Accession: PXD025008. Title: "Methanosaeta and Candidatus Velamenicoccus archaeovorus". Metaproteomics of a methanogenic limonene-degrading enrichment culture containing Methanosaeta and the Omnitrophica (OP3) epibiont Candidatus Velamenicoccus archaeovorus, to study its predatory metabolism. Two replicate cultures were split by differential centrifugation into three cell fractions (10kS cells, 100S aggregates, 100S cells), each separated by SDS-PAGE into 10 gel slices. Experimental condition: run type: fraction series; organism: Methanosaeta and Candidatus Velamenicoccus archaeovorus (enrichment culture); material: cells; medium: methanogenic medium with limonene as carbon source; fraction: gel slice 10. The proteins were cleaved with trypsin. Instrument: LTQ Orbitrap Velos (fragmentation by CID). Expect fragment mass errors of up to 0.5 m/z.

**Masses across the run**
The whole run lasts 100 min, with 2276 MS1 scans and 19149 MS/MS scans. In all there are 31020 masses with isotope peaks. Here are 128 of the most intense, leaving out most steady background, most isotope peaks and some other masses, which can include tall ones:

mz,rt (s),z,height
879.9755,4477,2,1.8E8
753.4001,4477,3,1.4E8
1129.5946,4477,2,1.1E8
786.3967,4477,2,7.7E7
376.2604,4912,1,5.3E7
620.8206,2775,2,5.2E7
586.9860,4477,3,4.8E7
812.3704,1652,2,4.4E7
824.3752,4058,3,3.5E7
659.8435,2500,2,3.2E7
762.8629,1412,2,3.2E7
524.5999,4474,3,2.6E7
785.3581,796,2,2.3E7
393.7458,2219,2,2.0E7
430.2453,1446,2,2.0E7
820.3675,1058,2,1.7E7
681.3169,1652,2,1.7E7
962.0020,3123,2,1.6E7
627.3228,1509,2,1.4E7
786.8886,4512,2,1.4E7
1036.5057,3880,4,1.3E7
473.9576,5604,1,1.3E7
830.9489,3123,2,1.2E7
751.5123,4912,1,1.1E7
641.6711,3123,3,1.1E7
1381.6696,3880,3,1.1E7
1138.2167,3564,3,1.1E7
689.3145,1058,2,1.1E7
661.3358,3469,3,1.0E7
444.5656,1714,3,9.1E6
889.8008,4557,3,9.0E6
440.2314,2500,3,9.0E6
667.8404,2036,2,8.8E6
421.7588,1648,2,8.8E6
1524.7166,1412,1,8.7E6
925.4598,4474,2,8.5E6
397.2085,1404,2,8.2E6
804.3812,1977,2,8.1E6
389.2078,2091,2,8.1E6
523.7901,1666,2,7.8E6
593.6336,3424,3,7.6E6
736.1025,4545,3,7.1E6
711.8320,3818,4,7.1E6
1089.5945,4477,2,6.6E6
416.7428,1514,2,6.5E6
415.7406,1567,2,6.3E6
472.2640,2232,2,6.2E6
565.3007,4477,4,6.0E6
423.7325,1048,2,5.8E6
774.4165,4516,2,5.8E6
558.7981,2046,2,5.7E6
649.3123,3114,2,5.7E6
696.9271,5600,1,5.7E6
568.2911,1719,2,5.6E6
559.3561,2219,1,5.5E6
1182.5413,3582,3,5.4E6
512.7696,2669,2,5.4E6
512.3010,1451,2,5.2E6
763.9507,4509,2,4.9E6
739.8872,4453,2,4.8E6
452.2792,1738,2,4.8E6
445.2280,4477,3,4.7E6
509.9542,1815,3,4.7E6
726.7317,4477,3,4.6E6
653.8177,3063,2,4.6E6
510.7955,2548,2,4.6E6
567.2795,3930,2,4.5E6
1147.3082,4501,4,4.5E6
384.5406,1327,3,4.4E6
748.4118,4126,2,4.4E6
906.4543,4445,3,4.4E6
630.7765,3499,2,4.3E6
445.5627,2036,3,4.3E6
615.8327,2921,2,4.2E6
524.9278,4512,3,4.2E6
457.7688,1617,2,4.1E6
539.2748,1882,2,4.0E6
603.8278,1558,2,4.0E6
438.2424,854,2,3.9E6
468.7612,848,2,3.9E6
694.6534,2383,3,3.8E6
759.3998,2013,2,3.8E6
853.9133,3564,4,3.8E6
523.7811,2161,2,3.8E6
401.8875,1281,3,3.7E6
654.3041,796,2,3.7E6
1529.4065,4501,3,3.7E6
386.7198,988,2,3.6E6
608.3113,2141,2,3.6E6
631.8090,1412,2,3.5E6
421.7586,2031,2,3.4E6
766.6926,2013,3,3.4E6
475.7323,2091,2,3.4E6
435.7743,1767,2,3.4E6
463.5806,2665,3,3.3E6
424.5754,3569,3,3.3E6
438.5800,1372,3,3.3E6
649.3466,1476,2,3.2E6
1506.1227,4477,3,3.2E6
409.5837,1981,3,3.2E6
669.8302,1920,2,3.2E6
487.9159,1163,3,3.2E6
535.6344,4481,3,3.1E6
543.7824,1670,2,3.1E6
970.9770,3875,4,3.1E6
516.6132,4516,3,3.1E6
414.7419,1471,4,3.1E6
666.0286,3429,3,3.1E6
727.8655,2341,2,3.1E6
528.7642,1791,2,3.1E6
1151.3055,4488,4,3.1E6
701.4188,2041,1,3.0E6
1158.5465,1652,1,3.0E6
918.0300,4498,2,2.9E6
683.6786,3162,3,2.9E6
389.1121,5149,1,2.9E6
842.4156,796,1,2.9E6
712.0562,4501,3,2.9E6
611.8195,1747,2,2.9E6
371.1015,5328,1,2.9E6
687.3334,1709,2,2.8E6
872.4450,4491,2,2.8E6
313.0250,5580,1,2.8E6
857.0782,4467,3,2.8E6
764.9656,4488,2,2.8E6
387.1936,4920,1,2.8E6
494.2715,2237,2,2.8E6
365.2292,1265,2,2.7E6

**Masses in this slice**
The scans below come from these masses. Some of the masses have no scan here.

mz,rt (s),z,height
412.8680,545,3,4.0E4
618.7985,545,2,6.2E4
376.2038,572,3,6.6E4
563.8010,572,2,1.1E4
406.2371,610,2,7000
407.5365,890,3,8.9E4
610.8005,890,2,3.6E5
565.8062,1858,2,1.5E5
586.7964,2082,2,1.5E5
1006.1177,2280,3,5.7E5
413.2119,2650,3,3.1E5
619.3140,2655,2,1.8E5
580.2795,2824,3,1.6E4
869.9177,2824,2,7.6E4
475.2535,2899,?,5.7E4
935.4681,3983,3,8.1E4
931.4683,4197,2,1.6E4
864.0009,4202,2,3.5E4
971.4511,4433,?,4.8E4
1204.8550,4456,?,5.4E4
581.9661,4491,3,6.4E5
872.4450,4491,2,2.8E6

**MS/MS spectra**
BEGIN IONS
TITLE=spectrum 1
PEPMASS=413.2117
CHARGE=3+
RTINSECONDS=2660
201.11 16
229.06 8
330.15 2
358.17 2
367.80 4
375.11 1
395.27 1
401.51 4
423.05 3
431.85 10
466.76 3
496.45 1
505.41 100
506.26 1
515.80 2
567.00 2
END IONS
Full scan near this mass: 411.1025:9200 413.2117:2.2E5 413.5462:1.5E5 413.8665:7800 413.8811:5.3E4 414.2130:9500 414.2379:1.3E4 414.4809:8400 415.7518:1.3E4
Suggested sequence: DLFQSADWKK, 90%
Fragment assignments: 367.80 (y6++), 431.85 (y7++), 505.41 (y8++), 229.06 (b2), 358.17 (b3-H2O), 201.11 (a2)

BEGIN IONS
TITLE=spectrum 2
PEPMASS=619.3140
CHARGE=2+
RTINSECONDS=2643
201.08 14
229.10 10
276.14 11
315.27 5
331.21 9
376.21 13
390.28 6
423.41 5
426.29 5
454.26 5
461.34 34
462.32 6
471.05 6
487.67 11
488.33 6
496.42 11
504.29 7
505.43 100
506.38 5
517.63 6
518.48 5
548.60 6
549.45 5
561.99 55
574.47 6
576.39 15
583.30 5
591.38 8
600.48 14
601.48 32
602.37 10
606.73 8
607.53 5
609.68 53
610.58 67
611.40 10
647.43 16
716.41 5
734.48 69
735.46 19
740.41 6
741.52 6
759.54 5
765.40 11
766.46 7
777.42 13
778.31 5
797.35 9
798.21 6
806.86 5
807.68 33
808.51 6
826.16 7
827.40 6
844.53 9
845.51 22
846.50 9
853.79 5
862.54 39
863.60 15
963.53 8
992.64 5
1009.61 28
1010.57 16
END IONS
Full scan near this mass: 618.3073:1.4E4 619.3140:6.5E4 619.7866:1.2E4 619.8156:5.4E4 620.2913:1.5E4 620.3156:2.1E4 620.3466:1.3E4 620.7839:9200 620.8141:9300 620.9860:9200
Suggested sequence: DLFQSADWKK, 99%
Fragment assignments: 461.34 (y3), 576.39 (y4), 647.43 (y5), 734.48 (y6), 862.54 (y7), 1009.61 (y8), 505.43 (y8++), 561.99 (y9++), 229.10 (b2), 376.21 (b3), 504.29 (b4), 591.38 (b5), 777.42 (b7), 963.53 (b8), 716.41 (y6-H2O), 844.53 (y7-H2O), 845.51 (y7-NH3), 992.64 (y8-NH3), 496.42 (y8-H2O++), 574.47 (b5-NH3), 759.54 (b7-H2O), 201.08 (a2), 610.58 (precursor-H2O++), 462.32 (y3 isotope), 735.46 (y6 isotope), 778.31 (b7 isotope), 846.50 (y7-NH3 isotope), 863.60 (y7 isotope), 1010.57 (y8 isotope)

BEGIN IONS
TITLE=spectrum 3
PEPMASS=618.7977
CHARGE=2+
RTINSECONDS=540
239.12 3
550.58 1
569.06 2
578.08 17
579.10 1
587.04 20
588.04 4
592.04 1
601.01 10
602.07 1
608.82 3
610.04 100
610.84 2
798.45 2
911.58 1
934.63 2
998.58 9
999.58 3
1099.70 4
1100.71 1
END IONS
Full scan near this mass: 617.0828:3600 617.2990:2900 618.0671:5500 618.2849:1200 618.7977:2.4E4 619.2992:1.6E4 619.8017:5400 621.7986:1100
Suggested sequence: HTSLSM(+15.99)ATTGSK, 90%
Fragment assignments: 798.45 (y8), 998.58 (y10), 1099.70 (y11), 239.12 (b2), 610.04 (precursor-H2O++), 999.58 (y10 isotope), 1100.71 (y11 isotope)

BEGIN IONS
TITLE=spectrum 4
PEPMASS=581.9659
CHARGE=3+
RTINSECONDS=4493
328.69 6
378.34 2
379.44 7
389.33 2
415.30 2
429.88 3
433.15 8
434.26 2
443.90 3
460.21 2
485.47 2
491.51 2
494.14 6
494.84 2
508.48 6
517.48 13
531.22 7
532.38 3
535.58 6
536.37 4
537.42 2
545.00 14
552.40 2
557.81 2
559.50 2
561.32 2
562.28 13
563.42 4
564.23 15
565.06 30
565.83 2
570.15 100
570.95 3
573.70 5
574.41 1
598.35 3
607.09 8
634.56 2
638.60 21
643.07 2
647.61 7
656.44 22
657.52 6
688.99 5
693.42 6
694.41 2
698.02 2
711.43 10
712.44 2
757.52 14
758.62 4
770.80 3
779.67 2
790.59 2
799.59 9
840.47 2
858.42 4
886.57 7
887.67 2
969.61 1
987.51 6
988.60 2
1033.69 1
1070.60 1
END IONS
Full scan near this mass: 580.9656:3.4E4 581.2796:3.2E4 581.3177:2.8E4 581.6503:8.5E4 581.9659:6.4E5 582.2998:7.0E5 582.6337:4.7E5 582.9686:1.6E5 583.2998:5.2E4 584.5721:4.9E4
Suggested sequence: EGYTFLFETPLEGLK, 99%
Fragment assignments: 656.44 (y6), 757.52 (y7), 379.44 (y7++), 886.57 (y8), 443.90 (y8++), 517.48 (y9++), 647.61 (y11++), 598.35 (b5), 711.43 (b6), 858.42 (b7), 429.88 (b7++), 987.51 (b8), 545.00 (b9++), 799.59 (b14++), 565.06 (y10-H2O++), 688.99 (y12-H2O++), 433.15 (b4-H2O), 693.42 (b6-H2O), 840.47 (b7-H2O), 638.60 (y11-H2O++ or y6-H2O), 434.26 (b4-H2O isotope), 657.52 (y6 isotope), 694.41 (b6-H2O isotope), 712.44 (b6 isotope), 758.62 (y7 isotope), 887.67 (y8 isotope), 988.60 (b8 isotope)

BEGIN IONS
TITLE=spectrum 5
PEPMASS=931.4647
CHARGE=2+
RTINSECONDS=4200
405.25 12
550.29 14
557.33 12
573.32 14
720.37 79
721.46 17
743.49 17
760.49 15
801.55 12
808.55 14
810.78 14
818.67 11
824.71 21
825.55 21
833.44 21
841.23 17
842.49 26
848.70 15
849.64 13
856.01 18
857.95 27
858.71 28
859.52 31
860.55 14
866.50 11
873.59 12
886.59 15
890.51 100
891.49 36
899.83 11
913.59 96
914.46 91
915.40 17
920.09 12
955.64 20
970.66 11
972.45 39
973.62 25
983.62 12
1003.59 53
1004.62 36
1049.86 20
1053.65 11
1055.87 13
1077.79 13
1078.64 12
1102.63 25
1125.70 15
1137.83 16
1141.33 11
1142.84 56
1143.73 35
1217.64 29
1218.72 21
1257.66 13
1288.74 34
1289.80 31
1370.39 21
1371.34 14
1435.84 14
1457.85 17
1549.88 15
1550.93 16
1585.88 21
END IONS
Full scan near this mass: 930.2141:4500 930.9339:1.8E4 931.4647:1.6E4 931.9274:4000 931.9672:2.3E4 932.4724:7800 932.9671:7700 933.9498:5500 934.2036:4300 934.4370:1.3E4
Suggested sequence: VNVNFADVLGIDEAKEE, 99%
Fragment assignments: 405.25 (y3), 720.37 (y6), 833.44 (y7), 890.51 (y8), 1003.59 (y9), 1102.63 (y10), 1217.64 (y11), 1288.74 (y12), 1435.84 (y13), 1549.88 (y14), 760.49 (b7), 859.52 (b8), 972.45 (b9), 1142.84 (b11), 1257.66 (b12), 1457.85 (b14), 1585.88 (b15), 857.95 (b16++), 557.33 (b5-NH3), 743.49 (b7-NH3), 842.49 (b8-NH3), 955.64 (b9-NH3), 1125.70 (b11-NH3), 721.46 (y6 isotope), 860.55 (b8 isotope), 891.49 (y8 isotope), 973.62 (b9 isotope), 1004.62 (y9 isotope), 1143.73 (b11 isotope), 1218.72 (y11 isotope), 1289.80 (y12 isotope), 1550.93 (y14 isotope)

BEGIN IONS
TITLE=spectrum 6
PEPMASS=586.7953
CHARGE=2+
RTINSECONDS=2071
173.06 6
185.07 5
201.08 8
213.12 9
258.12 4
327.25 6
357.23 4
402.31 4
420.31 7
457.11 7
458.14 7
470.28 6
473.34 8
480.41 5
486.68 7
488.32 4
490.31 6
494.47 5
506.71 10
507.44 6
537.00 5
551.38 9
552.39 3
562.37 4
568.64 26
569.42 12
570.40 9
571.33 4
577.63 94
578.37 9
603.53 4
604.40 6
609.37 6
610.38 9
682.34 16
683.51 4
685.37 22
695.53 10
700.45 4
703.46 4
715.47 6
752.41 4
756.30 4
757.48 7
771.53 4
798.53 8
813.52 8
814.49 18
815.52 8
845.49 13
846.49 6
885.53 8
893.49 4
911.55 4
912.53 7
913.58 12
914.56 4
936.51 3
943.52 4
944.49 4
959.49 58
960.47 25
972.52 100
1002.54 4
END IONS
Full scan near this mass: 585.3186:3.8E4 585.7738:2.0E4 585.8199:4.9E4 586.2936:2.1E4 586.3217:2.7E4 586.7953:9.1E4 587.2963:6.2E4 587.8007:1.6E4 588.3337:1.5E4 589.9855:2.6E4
Suggested sequence: TVSSIDPYYK, 99%
Fragment assignments: 473.34 (y3), 570.40 (y4), 685.37 (y5), 798.53 (y6), 885.53 (y7), 972.52 (y8), 201.08 (b2), 488.32 (b5), 700.45 (b7), 357.23 (b4-H2O), 470.28 (b5-H2O), 682.34 (b7-H2O), 845.49 (b8-H2O), 577.63 (precursor-H2O++), 571.33 (y4 isotope), 683.51 (b7-H2O isotope), 846.49 (b8-H2O isotope)

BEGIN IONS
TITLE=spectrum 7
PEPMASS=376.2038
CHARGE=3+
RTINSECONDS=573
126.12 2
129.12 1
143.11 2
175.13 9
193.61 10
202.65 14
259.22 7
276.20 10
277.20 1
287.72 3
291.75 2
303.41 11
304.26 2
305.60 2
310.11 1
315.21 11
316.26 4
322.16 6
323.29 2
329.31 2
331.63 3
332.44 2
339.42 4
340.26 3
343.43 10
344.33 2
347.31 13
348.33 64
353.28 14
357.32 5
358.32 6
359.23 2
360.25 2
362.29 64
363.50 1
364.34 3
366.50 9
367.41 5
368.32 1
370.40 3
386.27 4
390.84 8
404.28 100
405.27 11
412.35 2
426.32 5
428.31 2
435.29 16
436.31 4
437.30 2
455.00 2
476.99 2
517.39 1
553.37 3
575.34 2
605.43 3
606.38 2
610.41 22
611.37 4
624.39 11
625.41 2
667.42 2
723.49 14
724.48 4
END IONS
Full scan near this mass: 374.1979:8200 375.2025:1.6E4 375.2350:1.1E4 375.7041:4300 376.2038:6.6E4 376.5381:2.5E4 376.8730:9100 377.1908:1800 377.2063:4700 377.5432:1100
Suggested sequence: QEKGHISATR, 90%
Fragment assignments: 175.13 (y1), 276.20 (y2), 435.29 (y8++), 386.27 (b3), 193.61 (b3++), 390.84 (b7++), 259.22 (y2-NH3), 362.29 (y7-H2O++), 358.32 (a3), 347.31 (y3 or b6++)

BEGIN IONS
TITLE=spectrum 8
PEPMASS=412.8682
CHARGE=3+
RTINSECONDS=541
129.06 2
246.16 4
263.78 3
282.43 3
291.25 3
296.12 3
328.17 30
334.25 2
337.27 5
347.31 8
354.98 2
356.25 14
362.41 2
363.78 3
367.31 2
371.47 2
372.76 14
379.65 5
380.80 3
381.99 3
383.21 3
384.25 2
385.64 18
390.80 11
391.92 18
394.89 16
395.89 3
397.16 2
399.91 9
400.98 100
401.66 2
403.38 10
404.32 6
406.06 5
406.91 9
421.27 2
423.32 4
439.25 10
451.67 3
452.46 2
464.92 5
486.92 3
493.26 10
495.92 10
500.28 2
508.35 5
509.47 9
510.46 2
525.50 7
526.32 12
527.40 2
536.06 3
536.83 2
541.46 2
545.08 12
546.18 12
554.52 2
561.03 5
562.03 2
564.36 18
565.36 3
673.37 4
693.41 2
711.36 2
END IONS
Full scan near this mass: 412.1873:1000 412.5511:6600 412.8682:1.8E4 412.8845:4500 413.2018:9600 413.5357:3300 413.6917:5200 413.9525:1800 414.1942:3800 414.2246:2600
Suggested sequence: HTSLSM(+15.99)ATTGSK, 99%
Fragment assignments: 291.25 (y3), 493.26 (y5), 564.36 (y6), 711.36 (y7), 356.25 (y7++), 399.91 (y8++), 439.25 (b4), 526.32 (b5), 673.37 (b6), 337.27 (b6++), 372.76 (b7++), 423.32 (b8++), 390.80 (y8-H2O++), 328.17 (b6-H2O++), 406.91 (precursor-H2O+++), 527.40 (b5 isotope), 565.36 (y6 isotope)

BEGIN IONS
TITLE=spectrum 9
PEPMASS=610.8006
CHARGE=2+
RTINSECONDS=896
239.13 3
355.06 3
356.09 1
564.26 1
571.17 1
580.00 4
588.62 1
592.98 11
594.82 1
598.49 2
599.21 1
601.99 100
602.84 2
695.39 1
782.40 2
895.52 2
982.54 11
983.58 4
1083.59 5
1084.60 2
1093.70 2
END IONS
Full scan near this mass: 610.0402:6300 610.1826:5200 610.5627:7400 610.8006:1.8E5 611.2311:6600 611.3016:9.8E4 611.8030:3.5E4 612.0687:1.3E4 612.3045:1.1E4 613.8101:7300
Compared with scan 3, this peptide measures about 15.99 Da lighter. Shared peaks include scan 3's b2. Moved by the same mass: that scan's y10 to 982.54, y11 to 1083.59.
Suggested sequence: HTSLSMATTGSK, 99%
Fragment assignments: 982.54 (y10), 1083.59 (y11), 239.13 (b2), 601.99 (precursor-H2O++), 983.58 (y10 isotope), 1084.60 (y11 isotope)

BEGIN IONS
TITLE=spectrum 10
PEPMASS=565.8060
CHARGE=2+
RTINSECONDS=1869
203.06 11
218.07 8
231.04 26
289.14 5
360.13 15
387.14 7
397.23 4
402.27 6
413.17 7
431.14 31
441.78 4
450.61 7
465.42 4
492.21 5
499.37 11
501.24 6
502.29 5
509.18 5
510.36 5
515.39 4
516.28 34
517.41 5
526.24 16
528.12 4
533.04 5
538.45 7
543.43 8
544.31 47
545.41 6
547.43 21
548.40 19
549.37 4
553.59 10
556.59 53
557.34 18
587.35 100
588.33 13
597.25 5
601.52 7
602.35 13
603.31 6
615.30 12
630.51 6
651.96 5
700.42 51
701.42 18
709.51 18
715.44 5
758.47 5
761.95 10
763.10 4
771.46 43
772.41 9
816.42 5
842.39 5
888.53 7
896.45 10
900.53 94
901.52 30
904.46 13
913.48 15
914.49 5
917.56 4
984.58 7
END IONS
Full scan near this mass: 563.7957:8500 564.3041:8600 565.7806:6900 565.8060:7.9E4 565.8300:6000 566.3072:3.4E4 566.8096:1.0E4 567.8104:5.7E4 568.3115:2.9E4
Suggested sequence: TEEAIANLAAK, 99%
Fragment assignments: 218.07 (y2), 289.14 (y3), 402.27 (y4), 516.28 (y5), 587.35 (y6), 700.42 (y7), 771.46 (y8), 900.53 (y9), 515.39 (y10++), 231.04 (b2), 360.13 (b3), 431.14 (b4), 544.31 (b5), 615.30 (b6), 842.39 (b8), 913.48 (b9), 984.58 (b10), 499.37 (y5-NH3), 413.17 (b4-H2O), 526.24 (b5-H2O), 597.25 (b6-H2O), 896.45 (b9-NH3), 203.06 (a2), 556.59 (precursor-H2O++), 517.41 (y5 isotope), 545.41 (b5 isotope), 588.33 (y6 isotope), 701.42 (y7 isotope), 772.41 (y8 isotope), 901.52 (y9 isotope), 914.49 (b9 isotope)

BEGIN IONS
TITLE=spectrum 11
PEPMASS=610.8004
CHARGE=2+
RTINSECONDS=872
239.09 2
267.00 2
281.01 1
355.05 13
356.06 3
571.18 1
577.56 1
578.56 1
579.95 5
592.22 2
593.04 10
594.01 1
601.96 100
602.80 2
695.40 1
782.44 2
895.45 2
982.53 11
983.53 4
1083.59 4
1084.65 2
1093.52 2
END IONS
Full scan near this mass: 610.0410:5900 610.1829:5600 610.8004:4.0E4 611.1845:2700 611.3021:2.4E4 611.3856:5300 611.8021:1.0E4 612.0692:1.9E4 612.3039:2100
The same precursor as scan 9 and at about the same time. The peaks in common include that scan's b2, y10 and y11.
Suggested sequence: HTSLSMATTGSK, 90%
Fragment assignments: 782.44 (y8), 982.53 (y10), 1083.59 (y11), 239.09 (b2), 601.96 (precursor-H2O++), 983.53 (y10 isotope), 1084.65 (y11 isotope)

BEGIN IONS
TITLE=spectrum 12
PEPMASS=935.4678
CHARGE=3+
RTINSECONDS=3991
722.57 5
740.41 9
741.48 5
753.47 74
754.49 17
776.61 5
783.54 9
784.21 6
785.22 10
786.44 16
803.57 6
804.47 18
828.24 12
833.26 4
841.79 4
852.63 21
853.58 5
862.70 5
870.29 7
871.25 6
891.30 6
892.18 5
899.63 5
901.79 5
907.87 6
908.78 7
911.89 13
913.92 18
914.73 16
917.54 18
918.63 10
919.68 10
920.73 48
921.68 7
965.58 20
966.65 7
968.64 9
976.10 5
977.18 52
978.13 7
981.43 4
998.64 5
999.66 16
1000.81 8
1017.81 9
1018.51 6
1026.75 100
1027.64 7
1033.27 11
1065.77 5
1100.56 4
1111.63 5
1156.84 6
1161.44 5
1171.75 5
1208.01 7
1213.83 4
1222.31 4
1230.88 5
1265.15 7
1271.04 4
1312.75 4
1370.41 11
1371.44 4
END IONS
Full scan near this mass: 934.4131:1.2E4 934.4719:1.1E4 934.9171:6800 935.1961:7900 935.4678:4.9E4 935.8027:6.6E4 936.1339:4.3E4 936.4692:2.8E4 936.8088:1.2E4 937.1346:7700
Suggested sequence: VATPANWPNNDFLGDQVIVPPPADEK, 60%
Fragment assignments: 753.47 (y7), 852.63 (y8), 965.58 (y9), 1033.27 (y19++), 740.41 (b7), 920.73 (b17++), 977.18 (b18++), 1026.75 (b19++), 1017.81 (b19-H2O++), 741.48 (b7 isotope), 754.49 (y7 isotope), 853.58 (y8 isotope), 966.65 (y9 isotope)

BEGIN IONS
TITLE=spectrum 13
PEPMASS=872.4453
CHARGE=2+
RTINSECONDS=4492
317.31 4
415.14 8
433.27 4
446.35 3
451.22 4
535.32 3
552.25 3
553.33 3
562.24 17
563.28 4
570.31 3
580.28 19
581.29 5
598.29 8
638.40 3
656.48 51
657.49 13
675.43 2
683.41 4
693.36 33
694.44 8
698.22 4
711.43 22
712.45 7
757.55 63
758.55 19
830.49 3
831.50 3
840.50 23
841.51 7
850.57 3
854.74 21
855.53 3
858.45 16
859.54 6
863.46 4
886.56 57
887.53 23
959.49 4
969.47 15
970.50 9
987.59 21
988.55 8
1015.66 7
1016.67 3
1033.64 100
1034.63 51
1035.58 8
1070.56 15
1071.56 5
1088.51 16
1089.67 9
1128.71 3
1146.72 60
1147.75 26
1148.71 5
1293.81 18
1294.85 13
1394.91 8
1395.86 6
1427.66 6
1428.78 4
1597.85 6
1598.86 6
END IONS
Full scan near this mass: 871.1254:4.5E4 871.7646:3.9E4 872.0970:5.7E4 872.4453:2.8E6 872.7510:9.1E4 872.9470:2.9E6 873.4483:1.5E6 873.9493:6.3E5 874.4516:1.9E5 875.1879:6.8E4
The same neutral mass as scan 4, at another charge and at about the same time. Shared peaks include that scan's b5, b6, b7, b8, y6, y7 and y8.
Suggested sequence: EGYTFLFETPLEGLK, 99%
Fragment assignments: 317.31 (y3), 446.35 (y4), 656.48 (y6), 757.55 (y7), 886.56 (y8), 1033.64 (y9), 1146.72 (y10), 1293.81 (y11), 1394.91 (y12), 451.22 (b4), 598.29 (b5), 711.43 (b6), 858.45 (b7), 987.59 (b8), 1088.51 (b9), 1427.66 (b12), 1015.66 (y9-H2O), 1128.71 (y10-H2O), 433.27 (b4-H2O), 580.28 (b5-H2O), 693.36 (b6-H2O), 840.50 (b7-H2O), 969.47 (b8-H2O), 1070.56 (b9-H2O), 570.31 (a5), 683.41 (a6), 830.49 (a7), 959.49 (a8), 863.46 (precursor-H2O++), 657.49 (y6 isotope), 694.44 (b6-H2O isotope), 712.45 (b6 isotope), 758.55 (y7 isotope), 841.51 (b7-H2O isotope), 859.54 (b7 isotope), 887.53 (y8 isotope), 970.50 (b8-H2O isotope), 988.55 (b8 isotope), 1034.63 (y9 isotope), 1089.67 (b9 isotope), 1147.75 (y10 isotope), 1294.85 (y11 isotope), 1395.86 (y12 isotope), 1428.78 (b12 isotope)

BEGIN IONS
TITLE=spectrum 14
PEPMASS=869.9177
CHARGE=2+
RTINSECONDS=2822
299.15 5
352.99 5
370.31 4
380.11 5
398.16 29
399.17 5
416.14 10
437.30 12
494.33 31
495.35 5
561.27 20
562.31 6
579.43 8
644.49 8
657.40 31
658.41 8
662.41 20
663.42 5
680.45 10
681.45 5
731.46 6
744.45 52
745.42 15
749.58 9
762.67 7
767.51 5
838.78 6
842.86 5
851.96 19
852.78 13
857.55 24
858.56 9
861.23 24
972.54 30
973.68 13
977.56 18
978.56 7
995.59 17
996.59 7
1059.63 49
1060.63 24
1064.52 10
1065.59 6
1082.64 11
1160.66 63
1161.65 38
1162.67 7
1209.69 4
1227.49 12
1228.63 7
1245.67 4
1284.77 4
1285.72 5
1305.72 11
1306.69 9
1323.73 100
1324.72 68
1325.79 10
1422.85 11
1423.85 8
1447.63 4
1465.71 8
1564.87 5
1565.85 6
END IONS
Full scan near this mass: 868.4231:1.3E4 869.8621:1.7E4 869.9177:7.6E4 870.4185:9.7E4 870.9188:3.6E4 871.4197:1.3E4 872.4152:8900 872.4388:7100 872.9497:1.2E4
Suggested sequence: SGATVYTSDLSYGYVR, 99%
Fragment assignments: 437.30 (y3), 494.33 (y4), 657.40 (y5), 744.45 (y6), 857.55 (y7), 972.54 (y8), 1059.63 (y9), 1160.66 (y10), 1323.73 (y11), 1422.85 (y12), 762.67 (y13++), 579.43 (b6), 680.45 (b7), 767.51 (b8), 995.59 (b10), 1082.64 (b11), 1245.67 (b12), 1465.71 (b14), 1564.87 (b15), 1305.72 (y11-H2O), 299.15 (b4-H2O), 398.16 (b5-H2O), 561.27 (b6-H2O), 662.41 (b7-H2O), 977.56 (b10-H2O), 1064.52 (b11-H2O), 1284.77 (b13-H2O), 1447.63 (b14-H2O), 861.23 (precursor-H2O++), 399.17 (b5-H2O isotope), 495.35 (y4 isotope), 658.41 (y5 isotope), 681.45 (b7 isotope), 745.42 (y6 isotope), 858.56 (y7 isotope), 973.68 (y8 isotope), 996.59 (b10 isotope), 1060.63 (y9 isotope), 1161.65 (y10 isotope), 1324.72 (y11 isotope), 1423.85 (y12 isotope)

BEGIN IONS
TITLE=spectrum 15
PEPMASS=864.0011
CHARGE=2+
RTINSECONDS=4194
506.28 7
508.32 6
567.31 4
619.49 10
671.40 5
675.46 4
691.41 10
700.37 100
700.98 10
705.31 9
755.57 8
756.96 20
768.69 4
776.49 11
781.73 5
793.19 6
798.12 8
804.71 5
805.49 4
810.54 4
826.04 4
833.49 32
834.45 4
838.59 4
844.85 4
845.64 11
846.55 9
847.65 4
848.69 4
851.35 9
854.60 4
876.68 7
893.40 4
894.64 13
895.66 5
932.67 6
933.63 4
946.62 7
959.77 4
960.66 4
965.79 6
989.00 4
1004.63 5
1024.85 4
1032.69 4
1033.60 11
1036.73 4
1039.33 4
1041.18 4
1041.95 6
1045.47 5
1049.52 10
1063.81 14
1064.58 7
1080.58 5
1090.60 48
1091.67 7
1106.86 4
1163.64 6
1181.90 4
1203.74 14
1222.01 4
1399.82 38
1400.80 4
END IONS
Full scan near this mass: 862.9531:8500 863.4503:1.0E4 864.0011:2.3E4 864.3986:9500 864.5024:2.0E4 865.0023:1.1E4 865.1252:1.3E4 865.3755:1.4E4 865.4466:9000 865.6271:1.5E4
Suggested sequence: ITIPVIGSLGASAELASK, 99%
Fragment assignments: 705.31 (y7), 776.49 (y8), 833.49 (y9), 946.62 (y10), 1033.60 (y11), 1090.60 (y12), 1203.74 (y13), 1399.82 (y15), 700.37 (y15++), 756.96 (y16++), 894.64 (b9), 691.41 (y15-H2O++), 506.28 (b5-H2O), 619.49 (b6-H2O), 876.68 (b9-H2O), 1004.63 (b11-H2O), 834.45 (y9 isotope), 895.66 (b9 isotope), 1400.80 (y15 isotope)

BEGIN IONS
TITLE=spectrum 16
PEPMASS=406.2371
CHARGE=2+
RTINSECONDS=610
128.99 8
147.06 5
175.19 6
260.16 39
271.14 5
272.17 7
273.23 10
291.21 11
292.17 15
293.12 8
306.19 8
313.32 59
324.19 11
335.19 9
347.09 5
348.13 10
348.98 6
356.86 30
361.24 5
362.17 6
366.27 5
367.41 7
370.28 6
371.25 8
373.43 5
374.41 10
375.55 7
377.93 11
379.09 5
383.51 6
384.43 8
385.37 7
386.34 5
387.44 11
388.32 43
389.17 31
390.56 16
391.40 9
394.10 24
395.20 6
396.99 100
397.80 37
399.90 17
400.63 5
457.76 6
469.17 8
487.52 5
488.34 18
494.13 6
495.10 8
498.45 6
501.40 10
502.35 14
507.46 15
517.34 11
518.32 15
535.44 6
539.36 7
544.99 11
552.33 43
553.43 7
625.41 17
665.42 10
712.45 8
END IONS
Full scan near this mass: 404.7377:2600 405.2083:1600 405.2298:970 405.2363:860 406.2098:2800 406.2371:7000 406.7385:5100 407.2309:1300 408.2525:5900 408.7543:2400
Suggested sequence: VSHVEIK, 95%
Fragment assignments: 147.06 (y1), 260.16 (y2), 488.34 (y4), 625.41 (y5), 313.32 (y5++), 712.45 (y6), 356.86 (y6++), 324.19 (b3), 552.33 (b5), 665.42 (b6), 371.25 (y3-H2O), 306.19 (b3-H2O), 396.99 (precursor-H2O++), 553.43 (b5 isotope)

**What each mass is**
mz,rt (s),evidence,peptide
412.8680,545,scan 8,HTSLSM(+15.99)ATTGSK
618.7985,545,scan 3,HTSLSM(+15.99)ATTGSK
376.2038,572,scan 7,QEKGHISATR
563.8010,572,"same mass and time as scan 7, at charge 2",QEKGHISATR
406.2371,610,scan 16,VSHVEIK
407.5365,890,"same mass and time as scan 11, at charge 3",HTSLSMATTGSK
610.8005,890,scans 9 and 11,HTSLSMATTGSK
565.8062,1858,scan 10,TEEAIANLAAK
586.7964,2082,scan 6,TVSSIDPYYK
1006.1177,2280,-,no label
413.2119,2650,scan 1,DLFQSADWKK
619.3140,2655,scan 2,DLFQSADWKK
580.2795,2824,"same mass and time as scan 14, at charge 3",SGATVYTSDLSYGYVR
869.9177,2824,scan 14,SGATVYTSDLSYGYVR
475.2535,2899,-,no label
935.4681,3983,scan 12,VATPANWPNNDFLGDQVIVPPPADEK (uncertain)
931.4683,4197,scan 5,VNVNFADVLGIDEAKEE
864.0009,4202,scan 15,ITIPVIGSLGASAELASK
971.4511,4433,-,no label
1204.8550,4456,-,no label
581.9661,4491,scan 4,EGYTFLFETPLEGLK
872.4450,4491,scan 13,EGYTFLFETPLEGLK